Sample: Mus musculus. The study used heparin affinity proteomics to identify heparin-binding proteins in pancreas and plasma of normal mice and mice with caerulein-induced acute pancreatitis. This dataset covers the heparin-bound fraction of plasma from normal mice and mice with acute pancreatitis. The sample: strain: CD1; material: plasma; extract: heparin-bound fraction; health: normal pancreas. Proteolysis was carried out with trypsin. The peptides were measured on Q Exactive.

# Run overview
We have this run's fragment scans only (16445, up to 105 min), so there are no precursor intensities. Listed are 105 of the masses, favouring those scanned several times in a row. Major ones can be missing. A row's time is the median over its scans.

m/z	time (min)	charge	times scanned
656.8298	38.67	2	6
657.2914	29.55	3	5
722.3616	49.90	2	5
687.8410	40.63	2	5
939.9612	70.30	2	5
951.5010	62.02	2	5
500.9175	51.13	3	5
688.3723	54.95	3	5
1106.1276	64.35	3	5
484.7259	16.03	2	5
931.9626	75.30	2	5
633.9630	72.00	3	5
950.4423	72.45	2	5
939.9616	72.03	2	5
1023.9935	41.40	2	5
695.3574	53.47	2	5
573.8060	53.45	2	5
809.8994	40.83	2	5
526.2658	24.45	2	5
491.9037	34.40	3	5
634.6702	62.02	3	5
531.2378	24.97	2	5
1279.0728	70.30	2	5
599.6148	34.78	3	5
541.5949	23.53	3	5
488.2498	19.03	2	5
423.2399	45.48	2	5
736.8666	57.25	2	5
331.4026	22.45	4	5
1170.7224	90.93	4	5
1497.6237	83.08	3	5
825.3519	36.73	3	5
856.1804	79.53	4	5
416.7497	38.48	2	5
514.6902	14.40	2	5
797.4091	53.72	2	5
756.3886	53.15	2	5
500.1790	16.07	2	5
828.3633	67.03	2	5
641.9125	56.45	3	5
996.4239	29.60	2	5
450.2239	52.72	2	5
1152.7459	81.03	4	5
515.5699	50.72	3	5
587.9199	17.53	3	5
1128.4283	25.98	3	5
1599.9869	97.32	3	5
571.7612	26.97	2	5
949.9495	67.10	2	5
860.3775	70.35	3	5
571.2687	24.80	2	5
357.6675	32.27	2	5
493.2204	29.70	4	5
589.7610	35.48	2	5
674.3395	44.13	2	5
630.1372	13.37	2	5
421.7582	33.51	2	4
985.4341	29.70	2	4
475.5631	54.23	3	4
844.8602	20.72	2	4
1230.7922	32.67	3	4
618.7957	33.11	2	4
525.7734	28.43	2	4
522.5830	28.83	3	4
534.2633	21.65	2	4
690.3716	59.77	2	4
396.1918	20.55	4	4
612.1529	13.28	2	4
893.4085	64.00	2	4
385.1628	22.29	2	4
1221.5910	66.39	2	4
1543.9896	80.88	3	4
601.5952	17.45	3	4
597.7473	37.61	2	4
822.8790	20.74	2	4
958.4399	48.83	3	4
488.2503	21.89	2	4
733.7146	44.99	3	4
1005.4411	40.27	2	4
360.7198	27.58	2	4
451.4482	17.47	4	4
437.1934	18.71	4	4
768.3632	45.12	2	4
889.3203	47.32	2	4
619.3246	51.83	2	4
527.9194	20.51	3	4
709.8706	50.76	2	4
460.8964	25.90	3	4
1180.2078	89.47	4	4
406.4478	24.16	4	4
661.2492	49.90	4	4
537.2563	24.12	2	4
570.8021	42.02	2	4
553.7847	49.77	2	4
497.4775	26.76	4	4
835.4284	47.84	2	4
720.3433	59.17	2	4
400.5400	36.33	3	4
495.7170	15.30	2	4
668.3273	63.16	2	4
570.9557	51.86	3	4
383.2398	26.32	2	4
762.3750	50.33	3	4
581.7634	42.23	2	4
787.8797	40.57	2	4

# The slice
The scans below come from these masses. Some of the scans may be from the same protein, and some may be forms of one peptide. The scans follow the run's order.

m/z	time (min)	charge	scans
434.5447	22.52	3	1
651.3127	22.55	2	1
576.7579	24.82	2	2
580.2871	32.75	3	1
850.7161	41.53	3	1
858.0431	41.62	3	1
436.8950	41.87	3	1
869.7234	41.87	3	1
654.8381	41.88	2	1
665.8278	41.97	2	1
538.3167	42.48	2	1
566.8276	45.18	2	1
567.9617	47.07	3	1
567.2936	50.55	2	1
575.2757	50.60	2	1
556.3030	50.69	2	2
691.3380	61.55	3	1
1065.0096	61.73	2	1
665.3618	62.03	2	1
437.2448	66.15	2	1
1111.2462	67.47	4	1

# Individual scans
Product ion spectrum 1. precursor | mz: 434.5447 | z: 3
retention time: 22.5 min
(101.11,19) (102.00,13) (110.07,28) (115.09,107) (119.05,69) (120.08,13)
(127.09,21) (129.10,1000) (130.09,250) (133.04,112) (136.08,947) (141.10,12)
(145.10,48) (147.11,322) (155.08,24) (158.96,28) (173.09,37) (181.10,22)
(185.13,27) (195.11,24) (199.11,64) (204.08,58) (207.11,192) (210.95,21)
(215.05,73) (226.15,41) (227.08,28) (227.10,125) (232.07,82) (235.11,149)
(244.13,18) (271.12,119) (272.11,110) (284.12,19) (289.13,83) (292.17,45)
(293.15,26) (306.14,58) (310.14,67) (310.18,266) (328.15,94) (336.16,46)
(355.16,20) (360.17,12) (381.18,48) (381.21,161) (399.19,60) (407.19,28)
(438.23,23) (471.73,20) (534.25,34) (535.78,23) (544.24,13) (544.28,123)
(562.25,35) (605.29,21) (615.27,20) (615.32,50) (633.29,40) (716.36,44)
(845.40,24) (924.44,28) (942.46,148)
Peak assignments:
y1 147.11
y2 310.18
y3 381.21
y4 544.28
y5 615.32
y6 716.36
y7 845.40
y8 942.46
y8²⁺ 471.73
y9²⁺ 535.78
b2 232.07
b3 360.17
y1-H2O 129.10
y1-NH3 130.09
y2-H2O 292.17
y2-NH3 293.15
y8-H2O 924.44
a2 204.08
internal TA-CO 145.10
internal TA-H2O 155.08
internal TA 173.09
internal PE-CO 199.11
internal AY-CO 207.11
internal KP 226.15
internal PE 227.10
internal AY 235.11
internal C[Carbamidomethyl]K 289.13
internal AYA 306.14
internal PET-H2O 310.14
internal PET 328.15
internal TAY 336.16
internal PETA 399.19
internal TAYA 407.19
internal PETAY 562.25
internal PETAYA 633.29
imm K 101.11
imm C(cam) 133.04
imm Y 136.08
Putative peptide: AC[Carbamidomethyl]KPETAYAYK - high, 99%
Source protein: Complement C5 (C5, P06684)

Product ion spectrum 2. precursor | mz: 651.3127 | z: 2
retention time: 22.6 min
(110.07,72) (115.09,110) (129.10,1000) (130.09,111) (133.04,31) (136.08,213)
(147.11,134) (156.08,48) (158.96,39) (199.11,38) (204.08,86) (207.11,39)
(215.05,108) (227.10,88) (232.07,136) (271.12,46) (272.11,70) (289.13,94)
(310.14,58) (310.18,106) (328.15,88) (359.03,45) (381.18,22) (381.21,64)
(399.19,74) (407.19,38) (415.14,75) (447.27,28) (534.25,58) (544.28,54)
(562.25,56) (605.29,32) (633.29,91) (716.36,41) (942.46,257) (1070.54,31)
The same neutral mass as scan 1, in a different charge state and at about the same time. Recurring here: scan 1's b2, y1, y2, y3, y4, y6 and y8.
Peak assignments:
y1 147.11
y2 310.18
y3 381.21
y4 544.28
y6 716.36
y8 942.46
b2 232.07
y1-H2O 129.10
y1-NH3 130.09
a2 204.08
internal PET-H2O 310.14
internal PET 328.15
internal PETA 399.19
internal TAYA 407.19
internal PETAY 562.25
internal PETAYA 633.29
imm C(cam) 133.04
imm Y 136.08
Putative peptide: AC[Carbamidomethyl]KPETAYAYK - high, 99%
Source protein: Complement C5 (C5, P06684)

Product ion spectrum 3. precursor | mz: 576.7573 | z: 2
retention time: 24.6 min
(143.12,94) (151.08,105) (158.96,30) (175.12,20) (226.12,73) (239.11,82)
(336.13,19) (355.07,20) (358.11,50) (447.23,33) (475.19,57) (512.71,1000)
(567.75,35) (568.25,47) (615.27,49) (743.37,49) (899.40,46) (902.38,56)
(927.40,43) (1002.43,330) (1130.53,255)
Peak assignments: no assignments
Putative peptide: no peptide assigned

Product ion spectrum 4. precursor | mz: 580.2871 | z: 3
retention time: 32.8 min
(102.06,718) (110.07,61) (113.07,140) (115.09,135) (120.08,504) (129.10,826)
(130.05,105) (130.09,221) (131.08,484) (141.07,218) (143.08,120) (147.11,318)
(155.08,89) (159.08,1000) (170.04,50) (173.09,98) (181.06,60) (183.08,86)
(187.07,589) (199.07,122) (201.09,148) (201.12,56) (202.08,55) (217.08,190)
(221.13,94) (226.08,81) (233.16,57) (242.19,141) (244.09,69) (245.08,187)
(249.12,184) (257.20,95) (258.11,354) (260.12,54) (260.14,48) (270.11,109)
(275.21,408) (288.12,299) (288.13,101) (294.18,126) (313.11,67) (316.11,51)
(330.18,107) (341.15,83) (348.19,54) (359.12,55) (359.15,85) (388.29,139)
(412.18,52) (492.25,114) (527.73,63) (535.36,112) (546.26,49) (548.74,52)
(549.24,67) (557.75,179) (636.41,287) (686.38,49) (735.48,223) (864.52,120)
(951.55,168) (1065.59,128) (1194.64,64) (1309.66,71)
Peak assignments:
y1 147.11
y2 275.21
y3 388.29
y4 535.36
y5 636.41
y6 735.48
y7 864.52
y8 951.55
y9 1065.59
y10 1194.64
y11 1309.66
b2 159.08
b3 288.12
b4 359.15
y1-H2O 129.10
y1-NH3 130.09
y2-H2O 257.20
b2-H2O 141.07
b3-H2O 270.11
b4-H2O 341.15
b5-H2O 412.18
a2 131.08
a3 260.12
internal AA-CO 115.09
internal AA 143.08
internal EA-CO 173.09
internal EA-H2O 183.08
internal GE 187.07
internal SE-H2O 199.07
internal EA 201.09
internal VT 201.12
internal NS 202.08
internal SE 217.08
internal TF-CO 221.13
internal EN-H2O 226.08
internal IK 242.19
internal EN 244.09
internal DE 245.08
internal TF 249.12
internal GEA 258.11
internal ADE 316.11
internal VTF-H2O 330.18
internal VTF 348.19
internal DEN 359.12
imm E 102.06
imm F 120.08
Putative peptide: TGEAADENSEVTFIKK - high, 99%
Source protein: Complement C5 (C5, P06684)

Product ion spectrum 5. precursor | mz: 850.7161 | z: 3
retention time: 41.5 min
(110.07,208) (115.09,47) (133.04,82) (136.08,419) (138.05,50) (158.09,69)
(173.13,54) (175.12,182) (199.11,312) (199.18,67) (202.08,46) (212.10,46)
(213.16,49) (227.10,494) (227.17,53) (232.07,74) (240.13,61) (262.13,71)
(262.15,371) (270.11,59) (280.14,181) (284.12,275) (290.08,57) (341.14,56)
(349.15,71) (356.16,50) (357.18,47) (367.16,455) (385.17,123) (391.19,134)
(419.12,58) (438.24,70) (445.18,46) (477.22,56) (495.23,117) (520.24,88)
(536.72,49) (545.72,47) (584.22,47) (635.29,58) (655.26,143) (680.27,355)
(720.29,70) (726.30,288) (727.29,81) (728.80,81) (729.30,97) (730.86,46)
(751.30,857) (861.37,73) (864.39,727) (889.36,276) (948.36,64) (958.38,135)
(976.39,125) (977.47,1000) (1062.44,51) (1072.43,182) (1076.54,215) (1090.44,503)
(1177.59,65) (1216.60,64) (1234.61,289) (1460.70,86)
Peak assignments:
y1 175.12
y2 262.15
y3 391.19
y4 520.24
y5 680.27
y6 751.30
y7 864.39
y8 977.47
y9 1076.54
y10 1177.59
y11 1234.61
y13 1460.70
y13²⁺ 730.86
b3 280.14
b5 495.23
b6 655.26
b7 726.30
b8 889.36
b8²⁺ 445.18
b9 976.39
b10 1090.44
b10²⁺ 545.72
y1-NH3 158.09
y11-H2O 1216.60
b3-H2O 262.13
b5-H2O 477.22
b9-H2O 958.38
b10-H2O 1072.43
b10-H2O²⁺ 536.72
b14-H2O²⁺ 728.80
a2 115.09
a8 861.37
a10 1062.44
internal PE-CO 199.11
internal LL-CO 199.18
internal SN 202.08
internal NP 212.10
internal VL 213.16
internal PE 227.10
internal LL 227.17
internal C[Carbamidomethyl]A 232.07
internal PEG 284.12
internal C[Carbamidomethyl]E 290.08
internal NPE 341.14
internal PEGT 385.17
internal C[Carbamidomethyl]EE 419.12
imm H 110.07
imm C(cam) 133.04
imm Y 136.08
b14-H2O²⁺ 13C 729.30
Putative peptide: AAHSQC[Carbamidomethyl]AYSNPEGTVLLAC[Carbamidomethyl]EESR - high, 99%
Source protein: Carboxypeptidase N subunit 2 (Cpn2, Q9DBB9)

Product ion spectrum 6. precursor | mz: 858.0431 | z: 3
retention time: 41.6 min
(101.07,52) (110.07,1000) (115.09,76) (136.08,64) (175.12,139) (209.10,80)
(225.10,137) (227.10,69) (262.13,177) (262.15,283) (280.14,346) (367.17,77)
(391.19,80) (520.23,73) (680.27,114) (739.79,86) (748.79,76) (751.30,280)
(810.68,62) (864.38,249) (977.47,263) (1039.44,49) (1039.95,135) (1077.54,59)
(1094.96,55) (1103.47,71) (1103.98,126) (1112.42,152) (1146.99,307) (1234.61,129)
Against scan 5, the neutral mass is about 21.98 Da heavier. Shared peaks include scan 5's y2, y3, y4, y5, y6, y7, y8 and y11.
Peak assignments:
y1 175.12
y2 262.15
y3 391.19
y4 520.23
y5 680.27
y6 751.30
y7 864.38
y8 977.47
y11 1234.61
y18²⁺ 1039.44
y19²⁺ 1103.47
y20²⁺ 1146.99
y21³⁺ 810.68
b3 280.14
b4 367.17
b14²⁺ 748.79
y19-NH3²⁺ 1094.96
b3-H2O 262.13
b14-H2O²⁺ 739.79
a2 115.09
internal AH 209.10
internal HS 225.10
imm Q 101.07
imm H 110.07
imm Y 136.08
y19²⁺ 13C 1103.98
Putative peptide: AAHSQC[Carbamidomethyl]AYSNPEGTVLLAC[Carbamidomethyl]EESR and a sodium ion in place of a proton (+21.982 Da), position not fixed by the fragments - fairly high, 90%
Source protein: Carboxypeptidase N subunit 2 (Cpn2, Q9DBB9)

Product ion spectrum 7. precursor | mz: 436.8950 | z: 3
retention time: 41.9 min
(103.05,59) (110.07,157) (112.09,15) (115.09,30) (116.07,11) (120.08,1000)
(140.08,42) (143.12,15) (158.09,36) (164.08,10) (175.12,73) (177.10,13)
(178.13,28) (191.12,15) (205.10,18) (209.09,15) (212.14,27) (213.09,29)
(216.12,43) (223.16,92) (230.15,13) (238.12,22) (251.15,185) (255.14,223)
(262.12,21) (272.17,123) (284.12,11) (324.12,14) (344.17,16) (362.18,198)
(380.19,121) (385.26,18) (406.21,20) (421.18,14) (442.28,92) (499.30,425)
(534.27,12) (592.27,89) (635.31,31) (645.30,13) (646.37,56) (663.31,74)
Peak assignments:
y1 175.12
y2 272.17
y3 385.26
y4 442.28
y5 499.30
y6 646.37
b2 251.15
b3 380.19
b5 592.27
b6 663.31
y1-NH3 158.09
y2-NH3 255.14
b3-H2O 362.18
b6-H2O 645.30
a2 223.16
a6 635.31
internal FG-CO 177.10
internal FG 205.10
internal PD 213.09
internal FGG 262.12
internal PDA 284.12
imm H 110.07
imm R-NH3 112.09
imm F 120.08
Putative peptide: HLEPDAFGGLPR - high, 99%
Source protein: Carboxypeptidase N subunit 2 (Cpn2, Q9DBB9)

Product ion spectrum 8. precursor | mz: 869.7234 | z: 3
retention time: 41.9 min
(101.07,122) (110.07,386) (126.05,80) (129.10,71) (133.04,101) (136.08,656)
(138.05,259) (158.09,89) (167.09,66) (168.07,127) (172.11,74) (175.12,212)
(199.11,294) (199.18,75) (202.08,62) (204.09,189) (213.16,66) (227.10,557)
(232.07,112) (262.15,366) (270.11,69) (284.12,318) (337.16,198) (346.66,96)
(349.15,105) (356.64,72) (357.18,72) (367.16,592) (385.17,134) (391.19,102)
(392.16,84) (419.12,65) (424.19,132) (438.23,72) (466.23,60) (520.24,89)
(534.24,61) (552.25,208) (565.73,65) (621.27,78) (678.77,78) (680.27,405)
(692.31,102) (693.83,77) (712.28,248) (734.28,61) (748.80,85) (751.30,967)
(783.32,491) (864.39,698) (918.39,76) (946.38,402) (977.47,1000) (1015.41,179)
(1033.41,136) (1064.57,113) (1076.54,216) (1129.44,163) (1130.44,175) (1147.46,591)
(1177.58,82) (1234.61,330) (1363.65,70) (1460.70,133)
Relative to scan 5, the neutral mass is about 57.02 Da heavier. The peaks in common include scan 5's y5, y6, y7, y8, y9, y10, y11 and y13. Shifted by that mass: scan 5's b3 to 337.16, b5 to 552.25, b6 to 712.28, b7 to 783.32, b8 to 946.38.
Peak assignments:
y1 175.12
y2 262.15
y3 391.19
y4 520.24
y5 680.27
y6 751.30
y7 864.39
y8 977.47
y9 1076.54
y10 1177.58
y11 1234.61
y12 1363.65
y13 1460.70
b3 337.16
b4 424.19
b5 552.25
b6 712.28
b6²⁺ 356.64
b7 783.32
b7²⁺ 392.16
b8 946.38
b9 1033.41
b10 1147.46
y1-NH3 158.09
y6-NH3 734.28
b5-H2O 534.24
b9-H2O 1015.41
b10-H2O 1129.44
b12-NH3²⁺ 678.77
a1 101.07
a2 172.11
a8 918.39
internal PE-CO 199.11
internal SN 202.08
internal VL 213.16
internal PE 227.10
internal C[Carbamidomethyl]A 232.07
internal PEG 284.12
internal PEGT 385.17
internal C[Carbamidomethyl]EE 419.12
imm H 110.07
imm C(cam) 133.04
imm Y 136.08
b10-H2O 13C 1130.44
Putative peptide: [Carbamidomethyl]-AAHSQC[Carbamidomethyl]AYSNPEGTVLLAC[Carbamidomethyl]EESR - medium, 65%; alternatively AAH[Carbamidomethyl]SQC[Carbamidomethyl]AYSNPEGTVLLAC[Carbamidomethyl]EESR - very low, 5%
Source protein: Carboxypeptidase N subunit 2 (Cpn2, Q9DBB9), if the peptide is right

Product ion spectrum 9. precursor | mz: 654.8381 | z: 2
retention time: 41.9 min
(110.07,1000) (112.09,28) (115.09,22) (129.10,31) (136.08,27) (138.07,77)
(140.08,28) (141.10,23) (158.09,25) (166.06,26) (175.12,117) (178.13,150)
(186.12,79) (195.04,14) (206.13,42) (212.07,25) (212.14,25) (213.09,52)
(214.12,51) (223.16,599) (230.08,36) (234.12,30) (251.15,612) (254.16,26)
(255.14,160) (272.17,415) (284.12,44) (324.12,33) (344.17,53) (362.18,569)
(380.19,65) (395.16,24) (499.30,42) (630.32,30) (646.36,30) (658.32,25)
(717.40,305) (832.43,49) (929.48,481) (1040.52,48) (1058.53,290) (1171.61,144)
The same neutral mass as scan 7, in a different charge state and at about the same time. The peaks in common include that scan's b2, b3, y1, y2, y5 and y6.
Peak assignments:
y1 175.12
y2 272.17
y5 499.30
y6 646.36
y7 717.40
y8 832.43
y9 929.48
y10 1058.53
y11 1171.61
b2 251.15
b3 380.19
y1-NH3 158.09
y2-H2O 254.16
y2-NH3 255.14
y10-H2O 1040.52
b3-H2O 362.18
a2 223.16
internal PD 213.09
internal PDA 284.12
imm H 110.07
imm R-NH3 112.09
Putative peptide: HLEPDAFGGLPR - high, 99%
Source protein: Carboxypeptidase N subunit 2 (Cpn2, Q9DBB9)

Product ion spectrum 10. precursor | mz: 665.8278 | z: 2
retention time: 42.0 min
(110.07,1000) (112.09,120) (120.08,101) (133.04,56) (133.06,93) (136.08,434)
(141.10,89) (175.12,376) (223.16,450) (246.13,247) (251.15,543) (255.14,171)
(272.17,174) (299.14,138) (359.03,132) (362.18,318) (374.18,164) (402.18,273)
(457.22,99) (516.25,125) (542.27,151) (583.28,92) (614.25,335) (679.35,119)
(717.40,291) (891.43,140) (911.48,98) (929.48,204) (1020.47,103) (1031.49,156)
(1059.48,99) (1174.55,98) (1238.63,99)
Peak assignments:
y1 175.12
y2 272.17
y7 717.40
y9 929.48
b2 251.15
b3 402.18
b5 614.25
b10 1059.48
y2-NH3 255.14
y9-H2O 911.48
a2 223.16
a3 374.18
a10 1031.49
imm H 110.07
imm R-NH3 112.09
imm F 120.08
Putative peptide: HLEPDAFGGLPR plus a sodium ion in place of a proton (+21.982 Da), site not determined - low, 40%
Source protein: Carboxypeptidase N subunit 2 (Cpn2, Q9DBB9), if the peptide is right

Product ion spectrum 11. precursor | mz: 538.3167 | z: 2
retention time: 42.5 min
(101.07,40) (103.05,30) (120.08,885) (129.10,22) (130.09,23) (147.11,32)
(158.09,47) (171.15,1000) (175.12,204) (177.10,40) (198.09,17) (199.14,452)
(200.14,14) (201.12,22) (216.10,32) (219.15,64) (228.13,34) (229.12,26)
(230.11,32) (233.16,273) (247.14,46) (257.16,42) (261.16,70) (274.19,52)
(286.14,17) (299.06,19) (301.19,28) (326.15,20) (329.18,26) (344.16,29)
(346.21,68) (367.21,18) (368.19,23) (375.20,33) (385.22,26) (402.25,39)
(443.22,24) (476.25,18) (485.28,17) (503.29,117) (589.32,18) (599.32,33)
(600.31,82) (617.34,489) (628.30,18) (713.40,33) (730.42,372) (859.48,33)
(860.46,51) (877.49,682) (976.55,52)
Peak assignments:
y1 175.12
y2 274.19
y3 402.25
y4 503.29
y5 617.34
y6 730.42
y7 877.49
y8 976.55
b2 199.14
b3 346.21
y1-NH3 158.09
y2-NH3 257.16
y3-NH3 385.22
y4-H2O 485.28
y5-H2O 599.32
y5-NH3 600.31
y6-NH3 713.40
y7-H2O 859.48
y7-NH3 860.46
a2 171.15
internal NT-H2O 198.09
internal LN-CO 200.14
internal NT 216.10
internal VF-CO 219.15
internal LN 228.13
internal TQ 230.11
internal FL-CO 233.16
internal VF 247.14
internal FL 261.16
internal NTQ-H2O 326.15
internal LNT 329.18
internal NTQ 344.16
internal FLN 375.20
internal NTQV 443.22
internal FLNT 476.25
imm Q 101.07
imm F 120.08
Putative peptide: VVFLNTQVR - high, 99%
Source protein: Carboxypeptidase N subunit 2 (Cpn2, Q9DBB9)

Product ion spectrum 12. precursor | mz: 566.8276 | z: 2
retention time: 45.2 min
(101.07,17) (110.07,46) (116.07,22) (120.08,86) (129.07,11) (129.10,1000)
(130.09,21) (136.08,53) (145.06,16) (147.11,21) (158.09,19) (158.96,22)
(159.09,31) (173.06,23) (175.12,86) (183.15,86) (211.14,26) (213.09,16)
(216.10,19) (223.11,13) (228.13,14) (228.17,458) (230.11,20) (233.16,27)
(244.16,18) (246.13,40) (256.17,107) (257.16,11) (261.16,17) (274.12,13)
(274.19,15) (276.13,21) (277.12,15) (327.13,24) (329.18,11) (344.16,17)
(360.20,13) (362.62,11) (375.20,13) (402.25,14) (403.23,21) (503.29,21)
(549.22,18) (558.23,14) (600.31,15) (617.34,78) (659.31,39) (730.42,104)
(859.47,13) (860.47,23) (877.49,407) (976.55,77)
Against scan 11, this peptide measures about 57.02 Da heavier. Shared peaks include scan 11's y1, y2, y3, y4, y5, y6, y7 and y8. Moved by the same mass: scan 11's b2 to 256.17, b3 to 403.23.
Peak assignments:
y1 175.12
y2 274.19
y3 402.25
y4 503.29
y5 617.34
y6 730.42
y7 877.49
y8 976.55
b2 256.17
b3 403.23
y1-NH3 158.09
y2-NH3 257.16
y5-NH3 600.31
y7-NH3 860.47
a1 129.10
a2 228.17
internal NT 216.10
internal LN 228.13
internal TQ 230.11
internal FL-CO 233.16
internal FL 261.16
internal LNT 329.18
internal NTQ 344.16
internal FLN 375.20
imm Q 101.07
imm F 120.08
Putative peptide: [Carbamidomethyl]-VVFLNTQVR - fairly high, 90%
Source protein: Carboxypeptidase N subunit 2 (Cpn2, Q9DBB9)

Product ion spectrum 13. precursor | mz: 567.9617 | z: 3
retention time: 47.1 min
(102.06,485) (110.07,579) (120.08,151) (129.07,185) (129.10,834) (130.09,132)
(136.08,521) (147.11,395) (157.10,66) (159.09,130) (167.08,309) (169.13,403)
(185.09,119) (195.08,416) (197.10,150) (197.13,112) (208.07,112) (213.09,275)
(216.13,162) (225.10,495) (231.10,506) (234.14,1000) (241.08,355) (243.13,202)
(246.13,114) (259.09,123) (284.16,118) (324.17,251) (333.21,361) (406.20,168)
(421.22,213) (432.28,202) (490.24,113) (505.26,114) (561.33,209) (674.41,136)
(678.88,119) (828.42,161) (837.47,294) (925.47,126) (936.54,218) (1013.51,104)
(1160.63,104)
Peak assignments:
y1 147.11
y2 234.14
y3 333.21
y4 432.28
y5 561.33
y6 674.41
y7 837.47
y8 936.54
y10 1160.63
y12²⁺ 678.88
b2 259.09
y1-H2O 129.10
y1-NH3 130.09
y2-H2O 216.13
b2-H2O 241.08
a1 102.06
a2 231.10
internal SP-CO 157.10
internal SP-H2O 167.08
internal PV-CO 169.13
internal SP 185.09
internal SH-CO 197.10
internal PV 197.13
internal SH 225.10
internal LE 243.13
internal SPV 284.16
internal VSH 324.17
internal YLE 406.20
internal PVSH 421.22
internal VYLE 505.26
imm H 110.07
imm Y 136.08
Putative peptide: EESPVSHVYLEVVSK - high, 99%
Source protein: Complement C5 (C5, P06684)

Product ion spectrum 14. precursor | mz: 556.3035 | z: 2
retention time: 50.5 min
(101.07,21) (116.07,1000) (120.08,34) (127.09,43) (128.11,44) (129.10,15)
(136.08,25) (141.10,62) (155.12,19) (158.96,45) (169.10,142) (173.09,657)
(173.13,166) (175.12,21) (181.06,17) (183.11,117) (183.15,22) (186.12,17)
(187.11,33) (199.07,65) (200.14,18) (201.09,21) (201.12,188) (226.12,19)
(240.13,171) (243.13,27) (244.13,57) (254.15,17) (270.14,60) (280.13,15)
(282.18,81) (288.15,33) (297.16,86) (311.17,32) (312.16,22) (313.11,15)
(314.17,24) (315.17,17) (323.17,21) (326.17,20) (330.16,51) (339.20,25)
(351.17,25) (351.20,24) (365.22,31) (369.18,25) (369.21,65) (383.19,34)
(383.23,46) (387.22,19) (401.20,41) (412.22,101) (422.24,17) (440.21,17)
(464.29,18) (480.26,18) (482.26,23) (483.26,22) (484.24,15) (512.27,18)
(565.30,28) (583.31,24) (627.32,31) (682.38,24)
Peak assignments:
y1 116.07
y2 173.09
y3 244.13
y4 315.17
y5 412.22
y6 483.26
b2 201.12
b4 387.22
y3-H2O 226.12
y4-H2O 297.16
b2-H2O 183.11
b3-H2O 282.18
b4-H2O 369.21
b7-H2O 682.38
a2 173.13
internal AP-CO 141.10
internal AP 169.10
internal VS 187.11
internal EA 201.09
internal APA 240.13
internal IE 243.13
internal TVS-H2O 270.14
internal TVS 288.15
internal APAA 311.17
internal SIE-H2O 312.16
internal IEA 314.17
internal SIE 330.16
internal EAPA 369.18
internal SIEA 401.20
Putative peptide: VTVSIEAPAAGP - high, 99%
Source protein: Carboxypeptidase N subunit 2 (Cpn2, Q9DBB9)

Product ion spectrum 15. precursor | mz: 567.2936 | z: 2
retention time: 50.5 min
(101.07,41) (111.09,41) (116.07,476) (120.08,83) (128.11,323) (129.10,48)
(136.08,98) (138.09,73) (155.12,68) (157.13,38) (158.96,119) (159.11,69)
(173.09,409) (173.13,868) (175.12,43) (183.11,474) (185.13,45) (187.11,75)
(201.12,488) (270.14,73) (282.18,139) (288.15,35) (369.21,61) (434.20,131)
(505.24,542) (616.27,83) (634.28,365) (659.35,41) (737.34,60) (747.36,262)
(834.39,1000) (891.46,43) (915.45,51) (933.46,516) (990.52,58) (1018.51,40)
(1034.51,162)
Peak assignments: no assignments
Putative peptide: unidentified

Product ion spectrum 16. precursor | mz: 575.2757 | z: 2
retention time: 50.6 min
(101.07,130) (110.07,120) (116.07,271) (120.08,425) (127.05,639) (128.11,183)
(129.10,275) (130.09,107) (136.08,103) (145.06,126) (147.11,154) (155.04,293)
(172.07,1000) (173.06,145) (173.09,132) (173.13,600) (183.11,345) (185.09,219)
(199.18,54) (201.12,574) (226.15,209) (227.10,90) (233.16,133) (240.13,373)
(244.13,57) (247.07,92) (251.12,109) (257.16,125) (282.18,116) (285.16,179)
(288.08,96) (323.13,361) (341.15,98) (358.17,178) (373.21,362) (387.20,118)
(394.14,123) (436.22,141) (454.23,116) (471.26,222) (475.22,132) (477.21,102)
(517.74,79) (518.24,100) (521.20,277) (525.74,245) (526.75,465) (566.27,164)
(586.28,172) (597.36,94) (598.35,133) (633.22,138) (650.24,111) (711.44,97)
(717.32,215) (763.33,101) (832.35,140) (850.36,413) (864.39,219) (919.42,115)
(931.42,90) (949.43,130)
Against scan 14, the neutral mass is about 37.94 Da heavier. The peaks in common include scan 14's b2, y1, y2 and y3.
Peak assignments:
y1 116.07
y2 173.09
y3 244.13
y7 650.24
y8 763.33
y9 850.36
y10 949.43
b2 201.12
y9-H2O 832.35
y10-H2O 931.42
b2-H2O 183.11
b3-H2O 282.18
a2 173.13
parent-H2O²⁺ 566.27
internal APA 240.13
Putative peptide: VTVSIEAPAAGP + a calcium ion in place of two protons (+37.947 Da) (site open) - fairly high, 90%
Source protein: Carboxypeptidase N subunit 2 (Cpn2, Q9DBB9)

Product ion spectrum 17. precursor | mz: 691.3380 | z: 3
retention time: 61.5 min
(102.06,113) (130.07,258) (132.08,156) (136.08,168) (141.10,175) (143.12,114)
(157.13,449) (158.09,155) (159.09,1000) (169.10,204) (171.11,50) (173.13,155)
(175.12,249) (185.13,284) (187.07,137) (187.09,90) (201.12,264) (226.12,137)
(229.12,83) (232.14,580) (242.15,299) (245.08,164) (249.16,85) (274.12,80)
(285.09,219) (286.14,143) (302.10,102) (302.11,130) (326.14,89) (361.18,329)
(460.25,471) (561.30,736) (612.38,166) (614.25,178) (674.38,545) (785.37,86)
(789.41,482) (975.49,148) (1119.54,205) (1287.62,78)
Peak assignments:
y1 175.12
y2 232.14
y3 361.18
y4 460.25
y5 561.30
y6 674.38
y7 789.41
y8 975.49
y10 1119.54
y12 1287.62
b2 185.13
b3 242.15
b8 785.37
y1-NH3 158.09
a2 157.13
internal PA-CO 141.10
internal LG-CO 143.12
internal PA 169.10
internal LG 171.11
internal TV-CO 173.13
internal EG 187.07
internal TV 201.12
internal PAG 226.12
internal LD 229.12
internal DE 245.08
internal SW 274.12
internal GLD 286.14
internal DEG 302.10
internal WD 302.11
internal PAGSWD 614.25
imm E 102.06
imm W 159.09
Putative peptide: ALGLDEGEPAGSWDLTVEGR - high, 99%
Source protein: Carboxypeptidase N subunit 2 (Cpn2, Q9DBB9)

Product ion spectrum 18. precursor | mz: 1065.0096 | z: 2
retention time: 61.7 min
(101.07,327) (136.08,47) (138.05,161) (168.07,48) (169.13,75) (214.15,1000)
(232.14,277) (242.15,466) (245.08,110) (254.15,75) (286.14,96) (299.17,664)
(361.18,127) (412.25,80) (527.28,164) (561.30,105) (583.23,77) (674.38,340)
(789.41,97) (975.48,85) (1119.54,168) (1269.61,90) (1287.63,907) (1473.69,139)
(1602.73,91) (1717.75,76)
Relative to scan 17, the neutral mass is about 57.01 Da heavier. Shared peaks include that scan's y2, y3, y5, y6, y7, y8, y10 and y12. Moved by the same mass: that scan's b3 to 299.17.
Peak assignments:
y2 232.14
y3 361.18
y5 561.30
y6 674.38
y7 789.41
y8 975.48
y10 1119.54
y12 1287.63
y14 1473.69
y15 1602.73
y16 1717.75
b2 242.15
b3 299.17
b4 412.25
b5 527.28
y12-H2O 1269.61
a1 101.07
a2 214.15
internal DE 245.08
internal GLD 286.14
Putative peptide: [Carbamidomethyl]-ALGLDEGEPAGSWDLTVEGR - medium, 75%
Source protein: Carboxypeptidase N subunit 2 (Cpn2, Q9DBB9), if the peptide is right

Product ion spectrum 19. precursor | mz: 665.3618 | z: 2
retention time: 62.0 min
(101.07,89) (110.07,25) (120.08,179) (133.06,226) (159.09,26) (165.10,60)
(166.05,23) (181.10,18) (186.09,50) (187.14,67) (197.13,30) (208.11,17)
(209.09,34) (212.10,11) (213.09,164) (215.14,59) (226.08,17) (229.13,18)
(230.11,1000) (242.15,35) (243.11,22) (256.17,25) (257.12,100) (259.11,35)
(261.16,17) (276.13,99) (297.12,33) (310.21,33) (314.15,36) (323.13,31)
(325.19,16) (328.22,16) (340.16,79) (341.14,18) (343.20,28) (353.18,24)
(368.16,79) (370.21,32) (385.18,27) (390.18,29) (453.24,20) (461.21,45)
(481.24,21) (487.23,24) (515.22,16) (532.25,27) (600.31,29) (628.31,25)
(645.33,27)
Peak assignments:
y1 133.06
y2 230.11
b2 276.13
b3 390.18
b4 461.21
b5 532.25
b6 645.33
y2-H2O 212.10
y2-NH3 213.09
y3-H2O 340.16
y3-NH3 341.14
y4-H2O 453.24
b2-NH3 259.11
b5-NH3 515.22
b6-NH3 628.31
internal NA 186.09
internal LT-CO 187.14
internal LT-H2O 197.13
internal LT 215.14
internal LQ 242.15
internal QN 243.11
internal AAL 256.17
internal NAA 257.12
internal LLT-H2O 310.21
internal QNA 314.15
internal TLQ-H2O 325.19
internal LLT 328.22
internal TLQ 343.20
internal NAAL 370.21
internal QNAA 385.18
imm Q 101.07
imm F 120.08
Putative peptide: FQNAALLTLQPN - high, 99%
Source protein: Complement C5 (C5, P06684)

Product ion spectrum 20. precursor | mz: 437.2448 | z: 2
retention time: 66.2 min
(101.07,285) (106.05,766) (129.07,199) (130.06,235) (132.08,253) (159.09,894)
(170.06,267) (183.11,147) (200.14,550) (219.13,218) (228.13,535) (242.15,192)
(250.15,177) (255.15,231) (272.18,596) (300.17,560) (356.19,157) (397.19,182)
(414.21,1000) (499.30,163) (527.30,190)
Peak assignments:
y1 106.05
y2 219.13
b2 300.17
b3 414.21
b4 527.30
b3-NH3 397.19
a2 272.18
a4 499.30
internal LN-CO 200.14
internal LN 228.13
internal IQ 242.15
internal NIQ 356.19
imm Q 101.07
imm W 159.09
Putative peptide: WLNIQLS - high, 98%
Source protein: Carboxypeptidase N subunit 2 (Cpn2, Q9DBB9)

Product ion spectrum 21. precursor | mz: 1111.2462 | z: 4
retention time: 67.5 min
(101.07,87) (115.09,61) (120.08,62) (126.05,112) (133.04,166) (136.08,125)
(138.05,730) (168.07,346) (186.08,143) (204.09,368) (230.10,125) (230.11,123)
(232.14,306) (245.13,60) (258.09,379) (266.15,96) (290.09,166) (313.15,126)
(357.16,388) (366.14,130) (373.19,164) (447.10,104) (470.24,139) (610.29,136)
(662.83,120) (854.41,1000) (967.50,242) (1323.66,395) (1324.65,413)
Peak assignments: no assignments
Putative peptide: unknown

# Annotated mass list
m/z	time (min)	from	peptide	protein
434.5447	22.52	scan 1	AC[Carbamidomethyl]KPETAYAYK	C5
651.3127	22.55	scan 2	AC[Carbamidomethyl]KPETAYAYK	C5
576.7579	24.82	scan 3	unknown	-
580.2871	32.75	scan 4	TGEAADENSEVTFIKK	C5
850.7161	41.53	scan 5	AAHSQC[Carbamidomethyl]AYSNPEGTVLLAC[Carbamidomethyl]EESR	Cpn2
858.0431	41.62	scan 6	AAHSQC[Carbamidomethyl]AYSNPEGTVLLAC[Carbamidomethyl]EESR with a sodium ion in place of a proton (+21.982 Da); the site is not settled	Cpn2
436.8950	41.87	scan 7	HLEPDAFGGLPR	Cpn2
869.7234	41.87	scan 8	[Carbamidomethyl]-AAHSQC[Carbamidomethyl]AYSNPEGTVLLAC[Carbamidomethyl]EESR (uncertain)	Cpn2, if the peptide is right
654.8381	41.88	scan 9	HLEPDAFGGLPR	Cpn2
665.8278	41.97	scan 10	HLEPDAFGGLPR with a sodium ion in place of a proton (+21.982 Da) (unlocalised) (only a guess)	Cpn2, if the peptide is right
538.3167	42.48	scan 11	VVFLNTQVR	Cpn2
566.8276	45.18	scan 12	[Carbamidomethyl]-VVFLNTQVR	Cpn2
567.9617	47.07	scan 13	EESPVSHVYLEVVSK	C5
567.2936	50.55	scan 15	unknown	-
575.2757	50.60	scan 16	VTVSIEAPAAGP + a calcium ion in place of two protons (+37.947 Da) (site open)	Cpn2
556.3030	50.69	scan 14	VTVSIEAPAAGP	Cpn2
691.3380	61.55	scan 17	ALGLDEGEPAGSWDLTVEGR	Cpn2
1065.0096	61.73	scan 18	[Carbamidomethyl]-ALGLDEGEPAGSWDLTVEGR (uncertain)	Cpn2, if the peptide is right
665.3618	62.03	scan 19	FQNAALLTLQPN	C5
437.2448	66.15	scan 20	WLNIQLS	Cpn2
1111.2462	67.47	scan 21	unknown	-

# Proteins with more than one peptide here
- Scans 1, 2, 4, 13 and 19: 4 peptides of Complement C5 (C5, P06684). These scans cover residues 79-90, 95-109, 1556-1566 and 1591-1606 of its 1680 residues.
- Scans 5, 6, 7, 9, 11, 12, 14, 16, 17 and 20: 6 peptides of Carboxypeptidase N subunit 2 (Cpn2, Q9DBB9). These scans cover residues 78-98, 456-498, 501-507 and 536-547 of its 547 residues. Scans 8, 10 and 18 may belong here too.